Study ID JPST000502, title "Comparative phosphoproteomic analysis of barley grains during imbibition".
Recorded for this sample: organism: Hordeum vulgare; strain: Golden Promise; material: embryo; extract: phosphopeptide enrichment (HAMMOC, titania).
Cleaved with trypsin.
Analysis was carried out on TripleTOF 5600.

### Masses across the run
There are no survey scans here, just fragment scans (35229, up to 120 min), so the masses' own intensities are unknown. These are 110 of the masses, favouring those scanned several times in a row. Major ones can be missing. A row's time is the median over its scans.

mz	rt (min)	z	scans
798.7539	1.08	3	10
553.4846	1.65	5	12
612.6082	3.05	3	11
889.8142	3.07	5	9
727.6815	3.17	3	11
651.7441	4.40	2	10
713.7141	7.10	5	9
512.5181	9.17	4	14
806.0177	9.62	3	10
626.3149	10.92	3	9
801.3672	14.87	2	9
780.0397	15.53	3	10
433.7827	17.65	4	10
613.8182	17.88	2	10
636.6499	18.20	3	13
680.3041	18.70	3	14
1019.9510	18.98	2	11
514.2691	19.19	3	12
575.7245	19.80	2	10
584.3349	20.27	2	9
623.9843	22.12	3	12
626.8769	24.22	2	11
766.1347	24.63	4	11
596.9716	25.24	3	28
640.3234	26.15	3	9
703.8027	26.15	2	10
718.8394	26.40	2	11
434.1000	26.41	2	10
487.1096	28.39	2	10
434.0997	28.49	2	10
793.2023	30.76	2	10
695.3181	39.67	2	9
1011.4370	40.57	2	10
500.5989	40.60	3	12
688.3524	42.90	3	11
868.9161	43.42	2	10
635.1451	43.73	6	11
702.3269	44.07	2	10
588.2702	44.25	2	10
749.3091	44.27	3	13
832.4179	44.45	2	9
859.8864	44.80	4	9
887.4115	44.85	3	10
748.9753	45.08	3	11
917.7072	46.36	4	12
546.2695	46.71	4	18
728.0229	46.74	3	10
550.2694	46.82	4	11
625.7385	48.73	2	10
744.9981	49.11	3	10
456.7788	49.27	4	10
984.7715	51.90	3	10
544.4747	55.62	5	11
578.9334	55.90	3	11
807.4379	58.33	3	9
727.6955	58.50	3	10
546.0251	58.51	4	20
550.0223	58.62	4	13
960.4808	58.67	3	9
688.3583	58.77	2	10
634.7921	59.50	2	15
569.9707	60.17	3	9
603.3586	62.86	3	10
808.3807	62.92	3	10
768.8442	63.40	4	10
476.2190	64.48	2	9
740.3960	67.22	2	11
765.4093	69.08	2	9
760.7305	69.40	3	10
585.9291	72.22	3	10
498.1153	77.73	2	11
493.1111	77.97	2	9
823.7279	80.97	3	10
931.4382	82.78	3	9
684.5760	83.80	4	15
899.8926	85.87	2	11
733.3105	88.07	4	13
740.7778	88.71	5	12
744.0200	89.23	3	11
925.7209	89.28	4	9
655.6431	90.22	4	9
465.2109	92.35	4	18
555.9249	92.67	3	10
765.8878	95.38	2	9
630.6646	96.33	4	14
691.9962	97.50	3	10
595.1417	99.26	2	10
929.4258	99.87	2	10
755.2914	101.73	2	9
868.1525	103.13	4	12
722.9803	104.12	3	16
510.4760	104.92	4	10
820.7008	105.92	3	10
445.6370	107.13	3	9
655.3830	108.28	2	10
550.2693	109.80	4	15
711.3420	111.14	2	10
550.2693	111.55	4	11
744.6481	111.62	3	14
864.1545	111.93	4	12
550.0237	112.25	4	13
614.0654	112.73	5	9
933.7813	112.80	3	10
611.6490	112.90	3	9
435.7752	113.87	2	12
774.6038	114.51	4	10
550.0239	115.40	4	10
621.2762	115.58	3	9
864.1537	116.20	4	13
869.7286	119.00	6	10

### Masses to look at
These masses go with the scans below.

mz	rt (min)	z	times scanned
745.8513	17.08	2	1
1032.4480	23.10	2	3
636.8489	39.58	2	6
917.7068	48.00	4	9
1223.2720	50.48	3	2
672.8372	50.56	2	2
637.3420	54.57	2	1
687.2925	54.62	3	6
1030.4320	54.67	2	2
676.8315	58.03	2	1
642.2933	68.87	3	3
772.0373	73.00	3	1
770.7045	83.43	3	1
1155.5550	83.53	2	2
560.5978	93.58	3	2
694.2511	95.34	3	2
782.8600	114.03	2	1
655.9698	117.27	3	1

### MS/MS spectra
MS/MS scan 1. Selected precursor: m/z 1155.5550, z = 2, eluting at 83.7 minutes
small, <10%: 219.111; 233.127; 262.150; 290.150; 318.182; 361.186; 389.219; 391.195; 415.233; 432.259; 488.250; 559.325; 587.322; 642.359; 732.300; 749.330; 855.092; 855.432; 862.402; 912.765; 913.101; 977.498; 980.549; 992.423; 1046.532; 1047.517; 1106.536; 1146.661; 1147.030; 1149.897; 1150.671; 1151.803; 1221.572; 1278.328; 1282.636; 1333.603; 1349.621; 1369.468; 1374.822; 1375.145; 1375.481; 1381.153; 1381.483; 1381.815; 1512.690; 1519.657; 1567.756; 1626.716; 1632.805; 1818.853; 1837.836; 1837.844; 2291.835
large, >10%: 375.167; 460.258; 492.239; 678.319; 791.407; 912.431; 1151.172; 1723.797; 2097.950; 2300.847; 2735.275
Match: LVPYNPNYQDESVLWTESR (0.99)
Marked peaks: 2097.950 is y17; 1723.797 is y14; 375.167 is PYN internal; 678.319 is y5; 492.239 is y4; 791.407 is y6; 1349.621 is y11; 587.322 is b5; 1512.690 is y12; 1221.572 is y10; 1106.536 is y9; 1837.836 is y15; 862.402 is y14 2+; 1147.030 is p-NH3 2+; 977.498 is y8; 1626.716 is y13; 262.150 is y2; 1632.805 is b14; 391.195 is y3; 559.325 is a5; 1333.603 is b11; 992.423 is y16-NH3 2+; 1818.853 is b15

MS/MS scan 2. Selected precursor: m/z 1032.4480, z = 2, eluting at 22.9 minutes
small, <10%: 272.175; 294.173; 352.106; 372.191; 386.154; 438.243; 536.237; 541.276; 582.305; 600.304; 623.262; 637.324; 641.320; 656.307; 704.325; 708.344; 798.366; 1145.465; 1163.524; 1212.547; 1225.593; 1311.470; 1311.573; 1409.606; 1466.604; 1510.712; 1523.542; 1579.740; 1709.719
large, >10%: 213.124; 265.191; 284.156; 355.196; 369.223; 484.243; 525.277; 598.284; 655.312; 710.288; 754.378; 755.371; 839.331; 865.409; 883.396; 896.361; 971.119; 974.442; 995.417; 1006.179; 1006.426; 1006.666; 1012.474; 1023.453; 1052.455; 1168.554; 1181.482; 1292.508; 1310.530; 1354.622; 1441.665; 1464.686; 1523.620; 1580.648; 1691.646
Match: [Acetyl]-AVAAEGGGVEEGVGESSS[Phospho]PPR (0.95)
Marked peaks: 754.378 is b9; 1310.530 is y12; 655.312 is b8; 1052.455 is y10; 896.361 is y8; 710.288 is y6; 355.196 is b4; 1168.554 is b13; 484.243 is b5; 1580.648 is y16; 1181.482 is y11; 369.223 is y3; 284.156 is b3; 1012.474 is b11; 839.331 is y7; 1023.453 is p-H2O 2+; 1441.665 is b16; 1523.620 is y15; 1354.622 is b15; 598.284 is b7; 995.417 is y9; 213.124 is b2; 525.277 is y5-H3PO4; 865.409 is b10-H2O; 1292.508 is y12-H2O; 623.262 is y5; 656.307 is y13-H3PO4 2+; 798.366 is y8-H3PO4; 1409.606 is y13; 1466.604 is y14; 1709.719 is y17; 272.175 is y2; 438.243 is y4-H3PO4; 1212.547 is y12-H3PO4; 1225.593 is b14

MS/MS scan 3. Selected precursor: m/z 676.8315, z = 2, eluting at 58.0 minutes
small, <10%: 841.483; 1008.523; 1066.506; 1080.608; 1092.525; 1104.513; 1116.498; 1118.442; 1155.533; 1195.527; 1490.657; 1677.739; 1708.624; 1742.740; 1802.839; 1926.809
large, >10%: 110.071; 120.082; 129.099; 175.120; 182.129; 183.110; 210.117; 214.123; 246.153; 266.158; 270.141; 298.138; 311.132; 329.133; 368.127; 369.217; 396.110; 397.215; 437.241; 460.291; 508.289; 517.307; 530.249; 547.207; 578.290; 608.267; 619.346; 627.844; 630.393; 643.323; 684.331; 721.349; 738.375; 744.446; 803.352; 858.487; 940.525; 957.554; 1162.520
Match: S[Phospho]DLVNNLGTIAR (0.99)
Marked peaks: 957.554 is y9; 858.487 is y8; 517.307 is y5; 298.138 is b3-H3PO4; 627.844 is p-H3PO4 2+; 630.393 is y6; 744.446 is y7; 175.120 is y1; 246.153 is y2; 368.127 is a3; 396.110 is b3; 738.375 is b7-H3PO4; 397.215 is b4-H3PO4; 460.291 is y4; 940.525 is y9-NH3

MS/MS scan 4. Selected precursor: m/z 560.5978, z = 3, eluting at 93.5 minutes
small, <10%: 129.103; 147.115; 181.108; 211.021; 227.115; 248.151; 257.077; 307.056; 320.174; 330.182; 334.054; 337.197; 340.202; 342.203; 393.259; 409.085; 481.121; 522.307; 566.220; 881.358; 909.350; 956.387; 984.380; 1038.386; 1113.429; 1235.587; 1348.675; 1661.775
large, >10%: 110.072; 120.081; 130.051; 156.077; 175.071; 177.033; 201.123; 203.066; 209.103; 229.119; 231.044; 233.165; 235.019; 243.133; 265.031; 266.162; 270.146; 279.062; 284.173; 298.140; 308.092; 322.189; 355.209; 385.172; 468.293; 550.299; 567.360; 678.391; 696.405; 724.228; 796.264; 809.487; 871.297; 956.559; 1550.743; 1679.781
Match: DSLC[Glutathione]FIEVIAHK (0.90)
Marked peaks: 696.405 is y6; 567.360 is y5; 284.173 is y2; 468.293 is y4; 355.209 is y3; 1679.781 is p; 110.072 is imm. H; 209.103 is AH internal; 266.162 is y2-H2O; 120.081 is imm. F; 678.391 is y6-H2O; 809.487 is y7; 298.140 is b3-H2O; 175.071 is a2; 871.297 is b5; 322.189 is IAH internal; 956.559 is y8; 203.066 is b2; 243.133 is IE internal; 724.228 is b4; 201.123 is SL internal; 229.119 is EV internal; 342.203 is IEV internal; 181.108 is AH-CO internal; 956.387 is a6; 337.197 is y3-H2O; 984.380 is b6; 129.103 is y1-H2O; 147.115 is y1; 1113.429 is b7

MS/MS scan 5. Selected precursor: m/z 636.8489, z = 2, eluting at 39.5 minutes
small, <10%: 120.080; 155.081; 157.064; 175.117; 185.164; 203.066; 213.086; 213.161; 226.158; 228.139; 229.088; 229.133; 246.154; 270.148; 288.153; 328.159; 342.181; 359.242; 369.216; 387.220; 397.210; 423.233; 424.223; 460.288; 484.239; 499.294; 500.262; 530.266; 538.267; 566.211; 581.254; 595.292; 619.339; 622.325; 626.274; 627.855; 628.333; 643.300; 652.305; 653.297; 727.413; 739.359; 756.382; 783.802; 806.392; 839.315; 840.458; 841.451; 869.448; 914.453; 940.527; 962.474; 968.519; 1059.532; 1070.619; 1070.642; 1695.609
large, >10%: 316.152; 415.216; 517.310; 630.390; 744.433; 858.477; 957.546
Relative to scan 3, the neutral mass is about 79.97 Da lighter. Recurring here: that scan's y1, y2, y4, y5, y6, y7, y8 and y9. Shifted by that mass: scan 3's b3 to 316.152.
Match: SDLVNNLGTIAR (0.99)
Marked peaks: 858.477 is y8; 517.310 is y5; 316.152 is b3; 957.546 is y9; 744.433 is y7; 630.390 is y6; 415.216 is b4; 841.451 is y8-NH3; 460.288 is y4; 739.359 is b7-NH3; 203.066 is b2; 359.242 is y3; 387.220 is a4; 940.527 is y9-NH3; 756.382 is b7; 246.154 is y2; 626.274 is b6-NH3; 628.333 is p-NH3 2+; 627.855 is p-H2O 2+; 175.117 is y1; 727.413 is y7-NH3; 328.159 is VNN internal; 397.210 is b4-H2O; 1070.642 is y10; 288.153 is a3; 840.458 is y8-H2O; 643.300 is b6; 914.453 is b9; 499.294 is y5-H2O; 229.133 is y2-NH3

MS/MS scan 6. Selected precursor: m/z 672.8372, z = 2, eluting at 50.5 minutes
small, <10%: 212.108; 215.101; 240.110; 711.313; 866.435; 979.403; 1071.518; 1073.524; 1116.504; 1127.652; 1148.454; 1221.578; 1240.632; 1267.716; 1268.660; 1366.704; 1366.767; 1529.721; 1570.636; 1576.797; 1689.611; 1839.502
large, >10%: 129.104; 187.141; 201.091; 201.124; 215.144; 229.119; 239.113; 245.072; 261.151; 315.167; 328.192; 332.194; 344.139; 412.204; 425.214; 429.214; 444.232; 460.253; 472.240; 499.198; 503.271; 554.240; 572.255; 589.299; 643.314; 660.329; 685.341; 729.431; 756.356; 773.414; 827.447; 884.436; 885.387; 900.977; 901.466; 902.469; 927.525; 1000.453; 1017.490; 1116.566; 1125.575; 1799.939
Match: DLVDEIAEQQGK (0.99)
Marked peaks: 1017.490 is y9; 660.329 is y6; 201.124 is a2; 229.119 is b2; 773.414 is y7; 332.194 is y3; 572.255 is b5; 589.299 is y5; 902.469 is y8; 1116.566 is y10; 685.341 is b6; 460.253 is y4; 554.240 is b5-H2O; 884.436 is y8-H2O; 328.192 is b3; 129.104 is y1-H2O; 315.167 is y3-NH3; 1000.453 is y9-NH3; 643.314 is y6-NH3

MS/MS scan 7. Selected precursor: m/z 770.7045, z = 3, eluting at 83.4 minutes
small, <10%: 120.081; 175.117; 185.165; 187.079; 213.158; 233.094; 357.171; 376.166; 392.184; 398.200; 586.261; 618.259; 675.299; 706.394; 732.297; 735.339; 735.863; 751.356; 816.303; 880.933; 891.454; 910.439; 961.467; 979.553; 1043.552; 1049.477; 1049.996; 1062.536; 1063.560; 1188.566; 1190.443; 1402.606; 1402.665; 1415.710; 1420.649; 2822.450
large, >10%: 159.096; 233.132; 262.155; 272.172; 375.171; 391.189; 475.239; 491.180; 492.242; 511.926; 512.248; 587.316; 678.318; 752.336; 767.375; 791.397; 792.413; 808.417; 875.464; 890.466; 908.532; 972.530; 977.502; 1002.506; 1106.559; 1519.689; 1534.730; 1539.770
Same neutral mass as scan 1, at another charge and at about the same time. Recurring here: that scan's b5, y2, y3, y4, y5, y6, y8 and y9.
Match: LVPYNPNYQDESVLWTESR (0.99)
Marked peaks: 678.318 is y5; 791.397 is y6; 492.242 is y4; 977.502 is y8; 890.466 is y7; 587.316 is b5; 262.155 is y2; 391.189 is y3; 1519.689 is b13; 1106.559 is y9; 961.467 is b8; 213.158 is b2; 1420.649 is b12; 1049.477 is y17 2+; 185.165 is a2; 586.261 is PYNPN internal; 1402.606 is b12-H2O; 175.117 is y1

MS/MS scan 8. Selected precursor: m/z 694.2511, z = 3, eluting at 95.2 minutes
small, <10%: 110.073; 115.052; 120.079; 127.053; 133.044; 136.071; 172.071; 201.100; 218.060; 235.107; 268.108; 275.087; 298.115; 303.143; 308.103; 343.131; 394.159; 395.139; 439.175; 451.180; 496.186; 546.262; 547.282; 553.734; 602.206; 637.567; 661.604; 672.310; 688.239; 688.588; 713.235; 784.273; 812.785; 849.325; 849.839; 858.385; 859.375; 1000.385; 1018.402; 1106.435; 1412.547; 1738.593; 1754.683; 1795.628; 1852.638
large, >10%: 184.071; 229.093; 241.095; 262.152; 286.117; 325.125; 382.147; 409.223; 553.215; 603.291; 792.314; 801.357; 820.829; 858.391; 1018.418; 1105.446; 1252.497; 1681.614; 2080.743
Match: GGGGGGGGGGC[Carbamidomethyl]FSC[Carbamidomethyl]GES[Phospho]GHFSR (0.99)
Marked peaks: 2080.743 is p; 1105.446 is y10-H3PO4; 382.147 is b7-H2O; 1018.418 is y9-H3PO4; 409.223 is y3; 262.152 is y2; 325.125 is b6-H2O; 286.117 is b5; 801.357 is y7-H3PO4; 1681.614 is y15; 553.215 is b10-H2O; 820.829 is y16-H3PO4 2+; 1252.497 is y11-H3PO4; 603.291 is y5; 229.093 is b4; 792.314 is y15-H3PO4 2+; 1795.628 is y17; 672.310 is y6-H3PO4; 115.052 is b2; 849.325 is y17-H3PO4 2+; 1852.638 is y18; 110.073 is imm. H; 784.273 is y13 2+; 1754.683 is y18-H3PO4; 688.239 is p-H2O 3+; 343.131 is b6; 1738.593 is y16; 120.079 is imm. F; 439.175 is b8-H2O; 602.206 is y10 2+; 688.588 is p-NH3 3+; 496.186 is b9-H2O; 172.071 is b3; 235.107 is FS internal; 661.604 is p-H3PO4 3+; 713.235 is b11-H2O; 812.785 is y14 2+; 395.139 is C[Carbamidomethyl]FS internal; 1412.547 is y12-H3PO4; 858.385 is y8-H3PO4; 133.044 is imm. C(cam); 218.060 is GC[Carbamidomethyl] internal; 268.108 is b5-H2O; 308.103 is C[Carbamidomethyl]F internal

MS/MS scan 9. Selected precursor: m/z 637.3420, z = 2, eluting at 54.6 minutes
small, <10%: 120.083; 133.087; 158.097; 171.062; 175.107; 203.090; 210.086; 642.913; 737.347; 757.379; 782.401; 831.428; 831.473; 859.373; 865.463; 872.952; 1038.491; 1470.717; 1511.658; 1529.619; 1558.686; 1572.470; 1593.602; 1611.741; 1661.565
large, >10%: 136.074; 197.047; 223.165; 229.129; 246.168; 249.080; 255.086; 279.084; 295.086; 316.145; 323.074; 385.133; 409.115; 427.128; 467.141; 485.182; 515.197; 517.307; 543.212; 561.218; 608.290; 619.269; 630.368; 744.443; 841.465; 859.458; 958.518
Relative to scan 5, this peptide measures about 0.99 Da heavier. Recurring here: that scan's b3, y5 and y7. Shifted by that mass: that scan's b7 to 757.379, y8 to 859.458, y9 to 958.518.
Match: SDLVN[Deamidated]NLGTIAR (0.60); alternatively other (0.40)
Marked peaks: 859.458 is y8; 517.307 is y5; 958.518 is y9; 229.129 is y2-NH3; 744.443 is y7; 316.145 is b3; 841.465 is y8-H2O; 757.379 is b7

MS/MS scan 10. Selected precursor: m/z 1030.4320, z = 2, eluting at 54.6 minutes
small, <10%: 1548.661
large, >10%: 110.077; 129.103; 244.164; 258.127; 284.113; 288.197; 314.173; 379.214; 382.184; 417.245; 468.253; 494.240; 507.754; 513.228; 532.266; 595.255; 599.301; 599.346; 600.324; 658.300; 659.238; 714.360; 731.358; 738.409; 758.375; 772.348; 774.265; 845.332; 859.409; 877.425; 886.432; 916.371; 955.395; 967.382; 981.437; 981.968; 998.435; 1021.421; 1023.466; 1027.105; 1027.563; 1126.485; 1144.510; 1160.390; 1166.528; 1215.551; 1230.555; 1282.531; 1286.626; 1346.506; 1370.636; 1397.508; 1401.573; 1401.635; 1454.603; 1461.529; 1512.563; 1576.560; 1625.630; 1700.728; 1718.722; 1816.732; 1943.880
Match: KIELDDWEDAADM[Oxidation]ST[Phospho]PK (0.50); alternatively KIELDDWEDAADM[Oxidation]S[Phospho]TPK (0.45)
The site of the modification is ambiguous.
Marked peaks for the leading candidate: 998.435 is p-CH4SO 2+; 1346.506 is y11; 714.360 is b6; 1401.635 is b12; 1718.722 is b15-H3PO4; 244.164 is y2; 981.437 is p-H3PO4 2+; 599.346 is b5; 1021.421 is p-H2O 2+; 129.103 is y1-H2O; 1215.551 is b10; 845.332 is y14 2+; 659.238 is y5; 1144.510 is b9; 1461.529 is y12; 1816.732 is b15; 967.382 is y9-CH4SO; 1512.563 is y13-CH4SO; 1576.560 is y13; 595.255 is y5-CH4SO; 774.265 is y6; 1126.485 is b9-H2O; 1548.661 is b13

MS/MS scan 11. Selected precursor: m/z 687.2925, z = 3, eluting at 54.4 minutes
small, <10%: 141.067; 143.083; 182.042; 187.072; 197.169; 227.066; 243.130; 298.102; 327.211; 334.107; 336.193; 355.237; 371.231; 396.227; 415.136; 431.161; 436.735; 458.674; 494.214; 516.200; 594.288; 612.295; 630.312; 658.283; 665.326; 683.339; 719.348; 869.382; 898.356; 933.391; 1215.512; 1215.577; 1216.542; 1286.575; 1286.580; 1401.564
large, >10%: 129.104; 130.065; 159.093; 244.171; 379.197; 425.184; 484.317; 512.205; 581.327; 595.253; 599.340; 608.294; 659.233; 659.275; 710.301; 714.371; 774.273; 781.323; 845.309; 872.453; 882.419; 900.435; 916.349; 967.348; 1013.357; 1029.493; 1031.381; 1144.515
Match: KIELDDWEDAADM[Oxidation]ST[Phospho]PK (0.85); alternatively KIELDDWEDAADM[Oxidation]S[Phospho]TPK (0.15)
The site of the modification is ambiguous.
Marked peaks for the leading candidate: 845.309 is y7; 774.273 is y6; 900.435 is b7; 714.371 is b6; 1031.381 is y9; 1144.515 is b9; 916.349 is y8; 159.093 is imm. W; 599.340 is b5; 1029.493 is b8; 595.253 is y5-CH4SO; 129.104 is y1-H2O; 512.205 is y4; 425.184 is y3; 484.317 is b4; 872.453 is a7; 1013.357 is y9-H2O; 581.327 is b5-H2O; 882.419 is b7-H2O; 1215.577 is b10; 371.231 is b3; 1286.580 is b11; 143.083 is AA internal; 187.072 is DA internal; 334.107 is ADM[Oxidation] internal; 458.674 is y8 2+; 516.200 is y9 2+; 933.391 is y9-H3PO4

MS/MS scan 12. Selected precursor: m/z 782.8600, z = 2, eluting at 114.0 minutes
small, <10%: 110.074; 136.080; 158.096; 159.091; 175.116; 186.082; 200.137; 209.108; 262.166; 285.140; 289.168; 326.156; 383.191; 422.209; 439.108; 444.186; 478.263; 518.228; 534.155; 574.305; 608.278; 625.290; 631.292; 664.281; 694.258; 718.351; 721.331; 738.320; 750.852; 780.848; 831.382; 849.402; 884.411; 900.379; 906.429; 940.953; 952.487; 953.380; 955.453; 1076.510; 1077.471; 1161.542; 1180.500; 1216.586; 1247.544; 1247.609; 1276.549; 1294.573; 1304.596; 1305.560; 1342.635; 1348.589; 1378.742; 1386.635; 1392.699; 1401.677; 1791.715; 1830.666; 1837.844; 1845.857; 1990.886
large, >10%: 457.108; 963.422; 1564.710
Match: YPGGNLGGPAYGGDNR (0.99)
Marked peaks: 1564.710 is p; 963.422 is y10; 1276.549 is b14; 884.411 is b10; 1247.544 is y13; 444.186 is y4-NH3; 518.228 is y5; 1076.510 is y11; 1304.596 is y14; 175.116 is y1; 664.281 is y6-NH3; 831.382 is y8-H2O; 1161.542 is b13; 1401.677 is y15

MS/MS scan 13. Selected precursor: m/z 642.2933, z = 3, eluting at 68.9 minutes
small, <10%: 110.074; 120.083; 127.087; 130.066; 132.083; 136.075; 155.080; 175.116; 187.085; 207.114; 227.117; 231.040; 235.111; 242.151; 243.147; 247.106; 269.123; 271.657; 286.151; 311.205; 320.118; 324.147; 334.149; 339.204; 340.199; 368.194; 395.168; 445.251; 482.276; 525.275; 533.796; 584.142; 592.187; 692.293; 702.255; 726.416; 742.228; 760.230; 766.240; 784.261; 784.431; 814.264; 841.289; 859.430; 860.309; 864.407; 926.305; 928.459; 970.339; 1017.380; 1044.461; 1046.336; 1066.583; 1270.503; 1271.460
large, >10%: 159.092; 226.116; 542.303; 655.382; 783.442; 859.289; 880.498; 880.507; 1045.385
Match: C[Glutathione]SYTVWPGALPGGGVR (0.85); alternatively other (0.15)
Marked peaks: 880.498 is y10; 542.303 is y6; 159.092 is imm. W; 783.442 is y9; 859.289 is b5; 226.116 is PGA internal; 1045.385 is b6; 655.382 is y7; 525.275 is y6-NH3; 136.075 is imm. Y; 175.116 is y1; 271.657 is y6 2+; 269.123 is PGGG internal; 445.251 is y5; 760.230 is b4; 533.796 is y11 2+; 726.416 is y8; 368.194 is PGGGV internal; 339.204 is PGAL internal; 155.080 is PG internal; 841.289 is b5-H2O; 1270.503 is b9; 227.117 is PGA internal isotope; 742.228 is b4-H2O; 1066.583 is y11; 127.087 is PG-CO internal; 242.151 is GAL internal; 1017.380 is a6

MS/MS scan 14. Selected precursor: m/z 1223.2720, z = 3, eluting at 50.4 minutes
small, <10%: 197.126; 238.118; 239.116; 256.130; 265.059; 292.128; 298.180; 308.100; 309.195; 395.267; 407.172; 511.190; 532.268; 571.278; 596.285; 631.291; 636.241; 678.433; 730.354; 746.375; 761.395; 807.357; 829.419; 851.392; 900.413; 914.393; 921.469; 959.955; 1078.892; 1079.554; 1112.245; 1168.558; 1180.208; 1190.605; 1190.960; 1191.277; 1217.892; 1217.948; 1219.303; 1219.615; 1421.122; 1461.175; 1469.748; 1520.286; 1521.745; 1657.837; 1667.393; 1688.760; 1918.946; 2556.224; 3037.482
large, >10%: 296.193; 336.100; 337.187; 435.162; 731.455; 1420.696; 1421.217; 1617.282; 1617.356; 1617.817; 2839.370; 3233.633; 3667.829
Match: S[Phospho]PAVPVVVPVSPSPEVQPAGGDGAPKPQPEEQQQGK (0.90)
Marked peaks: 435.162 is b4; 2839.370 is y28; 1617.356 is y32 2+; 3233.633 is y32; 336.100 is b3; 731.455 is b8-H3PO4; 337.187 is b4-H3PO4; 395.267 is VPVV internal; 2556.224 is y25; 1469.748 is y29 2+; 829.419 is b8; 238.118 is b3-H3PO4; 761.395 is y14 2+; 308.100 is a3; 730.354 is b7; 959.955 is y19 2+; 1168.558 is y10; 1521.745 is y14; 3037.482 is y30; 265.059 is b2; 631.291 is b6; 1190.605 is p-H3PO4 3+; 1657.837 is y33-H2O 2+; 1918.946 is y19; 571.278 is y5-NH3

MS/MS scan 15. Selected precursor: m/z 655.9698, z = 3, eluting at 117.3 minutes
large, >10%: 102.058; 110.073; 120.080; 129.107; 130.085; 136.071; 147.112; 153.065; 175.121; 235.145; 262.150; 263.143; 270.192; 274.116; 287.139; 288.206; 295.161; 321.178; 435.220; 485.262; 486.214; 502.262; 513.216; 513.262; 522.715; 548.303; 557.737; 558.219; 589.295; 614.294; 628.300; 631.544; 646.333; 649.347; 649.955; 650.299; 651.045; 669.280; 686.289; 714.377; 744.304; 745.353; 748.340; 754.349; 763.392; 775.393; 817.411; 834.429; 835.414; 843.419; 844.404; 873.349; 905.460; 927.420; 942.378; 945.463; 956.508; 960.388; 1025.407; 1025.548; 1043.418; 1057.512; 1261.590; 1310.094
Match: RLSY[Phospho]SGESTAANTLNSSK (0.70); alternatively RLS[Phospho]YSGESTAANTLNSSK (0.20); alternatively RLSYS[Phospho]GESTAANTLNSSK (0.05)
The site of the modification is ambiguous.
Marked peaks for the leading candidate: 834.429 is y8; 763.392 is y7; 435.220 is y4; 873.349 is b7; 942.378 is b8-H2O; 905.460 is y9; 1043.418 is b9-H2O; 817.411 is y8-NH3; 270.192 is b2; 548.303 is y5; 557.737 is b10-H2O 2+; 147.112 is y1; 650.299 is p-NH3 3+; 1261.590 is y13-H2O; 130.085 is y1-NH3; 321.178 is y3; 744.304 is b6; 649.955 is p-H2O 3+; 558.219 is b10-NH3 2+; 649.347 is y6; 669.280 is b5-H2O; 960.388 is b8

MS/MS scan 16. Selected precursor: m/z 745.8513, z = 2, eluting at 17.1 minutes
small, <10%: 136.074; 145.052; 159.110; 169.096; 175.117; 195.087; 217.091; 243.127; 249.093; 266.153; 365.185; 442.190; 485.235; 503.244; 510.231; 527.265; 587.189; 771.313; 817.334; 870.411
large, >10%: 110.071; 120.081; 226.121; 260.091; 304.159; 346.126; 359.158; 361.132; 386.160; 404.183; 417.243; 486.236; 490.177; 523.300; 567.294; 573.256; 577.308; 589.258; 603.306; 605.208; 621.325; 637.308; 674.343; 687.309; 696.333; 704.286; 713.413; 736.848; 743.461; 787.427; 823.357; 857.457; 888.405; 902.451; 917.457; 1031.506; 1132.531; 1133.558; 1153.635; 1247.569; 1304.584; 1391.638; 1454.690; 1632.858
Match: VSGDTEDLAGEIER (0.99)
Marked peaks: 674.343 is y6; 902.451 is y8; 603.306 is y5; 1031.506 is y9; 1132.531 is y10; 1304.584 is y12; 787.427 is y7; 1391.638 is y13; 417.243 is y3; 359.158 is b4; 736.848 is p-H2O 2+; 1247.569 is y11; 704.286 is b7; 687.309 is y13-H2O 2+; 888.405 is b9; 361.132 is SGDT internal; 589.258 is b6; 304.159 is y2; 226.121 is b3-H2O; 175.117 is y1; 169.096 is b2-H2O; 442.190 is b5-H2O; 159.110 is a2

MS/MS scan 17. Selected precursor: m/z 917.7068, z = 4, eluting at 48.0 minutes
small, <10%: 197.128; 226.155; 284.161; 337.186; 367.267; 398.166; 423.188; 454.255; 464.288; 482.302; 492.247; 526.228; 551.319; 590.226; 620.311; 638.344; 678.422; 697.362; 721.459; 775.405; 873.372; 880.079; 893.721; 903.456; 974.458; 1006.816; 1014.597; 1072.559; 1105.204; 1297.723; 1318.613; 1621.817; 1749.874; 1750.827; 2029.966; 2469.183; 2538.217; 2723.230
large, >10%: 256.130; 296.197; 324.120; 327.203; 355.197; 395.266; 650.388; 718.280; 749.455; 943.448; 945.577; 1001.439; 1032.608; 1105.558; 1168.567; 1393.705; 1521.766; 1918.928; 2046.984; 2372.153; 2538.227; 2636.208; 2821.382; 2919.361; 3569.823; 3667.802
The same neutral mass as scan 14, in a different charge state, but 2 min earlier. A modification may sit on another residue here, which would move the fragments between the two sites. Shared peaks include scan 14's y10, y14 and y19.
Match: SPAVPVVVPVSPS[Phospho]PEVQPAGGDGAPKPQPEEQQQGK (0.90)
Marked peaks: 1032.608 is b11; 749.455 is b8; 1918.928 is y19; 2636.208 is y25; 2919.361 is y28; 355.197 is b4; 256.130 is b3; 650.388 is b7; 1168.567 is y10; 296.197 is VPV internal; 943.448 is y8; 3667.802 is p; 395.266 is VPVV internal; 1521.766 is y14; 1393.705 is b14; 327.203 is a4; 2821.382 is y28-H3PO4; 2372.153 is b25; 945.577 is b10; 2046.984 is y20; 718.280 is PS[Phospho]PEVQ internal; 2723.230 is y26; 551.319 is b6; 1750.827 is y17; 1621.817 is b16; 1006.816 is y29 3+; 1318.613 is y25 2+; 1014.597 is b11-H2O; 2029.966 is y20-NH3; 398.166 is PAGGD internal; 1749.874 is b17; 1105.204 is y32 3+; 226.155 is PK internal; 2538.217 is y25-H3PO4; 197.128 is VP internal; 590.226 is PS[Phospho]PEV internal; 697.362 is y12 2+; 721.459 is a8; 284.161 is PVS internal; 337.186 is b4-H2O; 464.288 is PAVPV internal

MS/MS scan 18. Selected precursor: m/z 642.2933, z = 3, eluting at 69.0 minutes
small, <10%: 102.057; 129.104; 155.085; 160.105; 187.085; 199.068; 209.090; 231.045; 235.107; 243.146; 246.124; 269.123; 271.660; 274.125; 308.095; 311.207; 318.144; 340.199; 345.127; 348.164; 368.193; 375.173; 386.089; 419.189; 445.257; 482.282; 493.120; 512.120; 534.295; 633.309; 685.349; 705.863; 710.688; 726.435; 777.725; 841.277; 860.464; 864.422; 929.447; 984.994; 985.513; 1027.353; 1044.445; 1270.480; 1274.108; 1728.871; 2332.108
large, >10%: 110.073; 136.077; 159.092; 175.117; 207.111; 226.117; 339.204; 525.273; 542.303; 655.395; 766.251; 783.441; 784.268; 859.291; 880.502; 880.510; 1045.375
The same precursor as scan 13 and at about the same time. The peaks in common include scan 13's b9, y1, y5, y6, y6 2+, y7, y9 and y10.
Match: C[Glutathione]SYTVWPGALPGGGVR (0.85); alternatively other (0.15)
Marked peaks: 542.303 is y6; 880.502 is y10; 783.441 is y9; 159.092 is imm. W; 859.291 is b5; 136.077 is imm. Y; 1045.375 is b6; 525.273 is y6-NH3; 226.117 is PGA internal; 339.204 is PGAL internal; 655.395 is y7; 175.117 is y1; 841.277 is b5-H2O; 726.435 is y8; 368.193 is PGGGV internal; 445.257 is y5; 269.123 is PGGG internal; 1027.353 is b6-H2O; 271.660 is y6 2+; 1270.480 is b9

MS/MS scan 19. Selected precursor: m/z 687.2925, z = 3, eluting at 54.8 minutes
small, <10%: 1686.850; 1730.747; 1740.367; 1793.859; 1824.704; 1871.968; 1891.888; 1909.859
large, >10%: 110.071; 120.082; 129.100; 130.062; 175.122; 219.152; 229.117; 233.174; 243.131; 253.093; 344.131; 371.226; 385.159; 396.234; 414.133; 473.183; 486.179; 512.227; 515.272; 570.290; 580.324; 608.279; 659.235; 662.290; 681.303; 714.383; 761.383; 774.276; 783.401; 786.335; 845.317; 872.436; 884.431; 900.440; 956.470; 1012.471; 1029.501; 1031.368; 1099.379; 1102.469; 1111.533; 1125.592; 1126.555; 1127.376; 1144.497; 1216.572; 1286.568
Same precursor as scan 11 and at about the same time. Recurring here: scan 11's b3, b7, b8, b9, b11, y6, y7 and y9.
Match: KIELDDWEDAADM[Oxidation]ST[Phospho]PK (0.70); alternatively KIELDDWEDAADM[Oxidation]S[Phospho]TPK (0.20)
The site of the modification is ambiguous.
Marked peaks for the leading candidate: 1031.368 is y9; 774.276 is y6; 1012.471 is b8-NH3; 371.226 is b3; 900.440 is b7; 1029.501 is b8; 845.317 is y7; 129.100 is y1-H2O; 659.235 is y5; 608.279 is b10 2+; 1144.497 is b9; 473.183 is ELDD internal; 1286.568 is b11

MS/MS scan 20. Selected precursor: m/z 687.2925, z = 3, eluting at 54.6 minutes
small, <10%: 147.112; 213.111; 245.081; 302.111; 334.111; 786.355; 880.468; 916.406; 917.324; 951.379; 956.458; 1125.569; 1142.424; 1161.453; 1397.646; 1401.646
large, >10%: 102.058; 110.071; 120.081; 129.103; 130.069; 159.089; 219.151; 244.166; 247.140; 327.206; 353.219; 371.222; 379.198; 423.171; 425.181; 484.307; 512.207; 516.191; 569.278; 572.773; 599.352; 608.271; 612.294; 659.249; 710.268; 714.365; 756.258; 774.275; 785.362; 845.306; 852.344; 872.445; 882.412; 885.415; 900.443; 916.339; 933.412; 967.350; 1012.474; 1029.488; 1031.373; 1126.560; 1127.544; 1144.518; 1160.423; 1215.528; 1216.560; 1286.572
The same precursor as scan 11 and at about the same time. The peaks in common include that scan's b11, y3, y4, y6, y7, y8, y9 and y9 2+.
Match: KIELDDWEDAADM[Oxidation]ST[Phospho]PK (0.95)
Marked peaks: 845.306 is y7; 774.275 is y6; 900.443 is b7; 714.365 is b6; 1144.518 is b9; 1031.373 is y9; 1012.474 is b8-NH3; 659.249 is y5; 1029.488 is b8; 916.339 is y8; 371.222 is b3; 608.271 is b10 2+; 852.344 is y8-CH4SO; 244.166 is y2; 159.089 is imm. W; 484.307 is b4; 572.773 is b9 2+; 512.207 is y4; 129.103 is y1-H2O; 933.412 is y9-H3PO4; 425.181 is y3; 516.191 is y9 2+; 756.258 is y6-H2O; 353.219 is b3-H2O; 1160.423 is y10; 327.206 is y3-H3PO4; 872.445 is a7; 1286.572 is b11; 1142.424 is y10-H2O; 302.111 is DW internal; 147.112 is y1

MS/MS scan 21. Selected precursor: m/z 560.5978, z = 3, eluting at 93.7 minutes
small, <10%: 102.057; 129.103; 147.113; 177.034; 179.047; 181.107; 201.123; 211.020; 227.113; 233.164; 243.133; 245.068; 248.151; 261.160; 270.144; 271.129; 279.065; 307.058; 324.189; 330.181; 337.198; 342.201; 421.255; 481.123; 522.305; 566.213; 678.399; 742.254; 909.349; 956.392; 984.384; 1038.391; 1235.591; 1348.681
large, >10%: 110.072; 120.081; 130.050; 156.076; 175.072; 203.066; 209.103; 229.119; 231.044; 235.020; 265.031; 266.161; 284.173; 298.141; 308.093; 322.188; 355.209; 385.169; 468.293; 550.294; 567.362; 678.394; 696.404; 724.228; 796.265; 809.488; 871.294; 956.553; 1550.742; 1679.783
Same precursor as scan 4 and at about the same time. Shared peaks include that scan's y1, y2, y3, y4, y5, y6, y7 and y8.
Match: DSLC[Glutathione]FIEVIAHK (0.90)
Marked peaks: 696.404 is y6; 567.362 is y5; 284.173 is y2; 468.293 is y4; 355.209 is y3; 110.072 is imm. H; 1679.783 is p; 120.081 is imm. F; 266.161 is y2-H2O; 209.103 is AH internal; 678.394 is y6-H2O; 809.488 is y7; 298.141 is b3-H2O; 175.072 is a2; 871.294 is b5; 322.188 is IAH internal; 203.066 is b2; 956.553 is y8; 724.228 is b4; 229.119 is EV internal; 201.123 is SL internal; 243.133 is IE internal; 956.392 is a6; 233.164 is FI-CO internal; 337.198 is y3-H2O; 342.201 is IEV internal; 984.384 is b6; 324.189 is IEV-H2O internal; 421.255 is VIAH internal; 181.107 is AH-CO internal; 129.103 is y1-H2O; 261.160 is FI internal; 147.113 is y1

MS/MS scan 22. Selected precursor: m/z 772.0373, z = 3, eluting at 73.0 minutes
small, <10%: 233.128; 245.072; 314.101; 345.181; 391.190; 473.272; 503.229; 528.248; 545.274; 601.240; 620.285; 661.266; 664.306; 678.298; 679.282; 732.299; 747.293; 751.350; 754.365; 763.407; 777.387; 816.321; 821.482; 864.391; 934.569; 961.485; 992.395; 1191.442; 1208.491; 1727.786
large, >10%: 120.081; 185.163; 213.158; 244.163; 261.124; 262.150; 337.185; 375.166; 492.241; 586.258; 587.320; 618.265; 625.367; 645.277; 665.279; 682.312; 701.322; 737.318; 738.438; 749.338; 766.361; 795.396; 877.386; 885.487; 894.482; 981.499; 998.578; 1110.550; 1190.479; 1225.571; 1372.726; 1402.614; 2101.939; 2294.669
Compared with scan 1, the neutral mass is about 3.99 Da heavier. Recurring here: scan 1's b5, y2, y3 and y4. Shifted by that mass: scan 1's y5 to 682.312, y6 to 795.396, y8 to 981.499, y9 to 1110.550, y10 to 1225.571.
Match: LVPYNPNYQDESVLW[Trp->Kynurenin]TESR (0.90)
Marked peaks: 795.396 is y6; 682.312 is y5; 375.166 is PYN internal; 492.241 is y4; 981.499 is y8; 1225.571 is y10; 665.279 is y5-NH3; 2101.939 is y17; 185.163 is a2; 894.482 is y7; 587.320 is b5; 262.150 is y2; 261.124 is PY internal; 701.322 is y17 3+; 213.158 is b2; 1402.614 is b12-H2O; 586.258 is PYNPN internal; 1110.550 is y9; 766.361 is p-NH3 3+; 864.391 is y14 2+; 1727.786 is y14; 233.128 is PY-CO internal; 391.190 is y3; 664.306 is y5-H2O; 777.387 is y6-H2O; 961.485 is b8; 473.272 is b4; 747.293 is PNYQDE internal

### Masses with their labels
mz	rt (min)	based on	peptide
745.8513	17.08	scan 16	VSGDTEDLAGEIER
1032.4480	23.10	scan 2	[Acetyl]-AVAAEGGGVEEGVGESSS[Phospho]PPR
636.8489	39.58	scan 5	SDLVNNLGTIAR
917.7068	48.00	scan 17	SPAVPVVVPVSPS[Phospho]PEVQPAGGDGAPKPQPEEQQQGK
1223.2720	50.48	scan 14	S[Phospho]PAVPVVVPVSPSPEVQPAGGDGAPKPQPEEQQQGK
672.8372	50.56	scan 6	DLVDEIAEQQGK
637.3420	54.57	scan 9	SDLVN[Deamidated]NLGTIAR (uncertain)
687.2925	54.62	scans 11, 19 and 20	KIELDDWEDAADM[Oxidation]ST[Phospho]PK
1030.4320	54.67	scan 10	KIELDDWEDAADM[Oxidation]ST[Phospho]PK (site uncertain)
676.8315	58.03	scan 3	S[Phospho]DLVNNLGTIAR
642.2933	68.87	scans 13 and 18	C[Glutathione]SYTVWPGALPGGGVR
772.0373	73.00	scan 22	LVPYNPNYQDESVLW[Trp->Kynurenin]TESR
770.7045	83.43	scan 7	LVPYNPNYQDESVLWTESR
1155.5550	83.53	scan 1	LVPYNPNYQDESVLWTESR
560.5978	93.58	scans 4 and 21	DSLC[Glutathione]FIEVIAHK
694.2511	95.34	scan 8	GGGGGGGGGGC[Carbamidomethyl]FSC[Carbamidomethyl]GES[Phospho]GHFSR
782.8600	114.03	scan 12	YPGGNLGGPAYGGDNR
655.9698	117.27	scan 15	RLSY[Phospho]SGESTAANTLNSSK (site uncertain)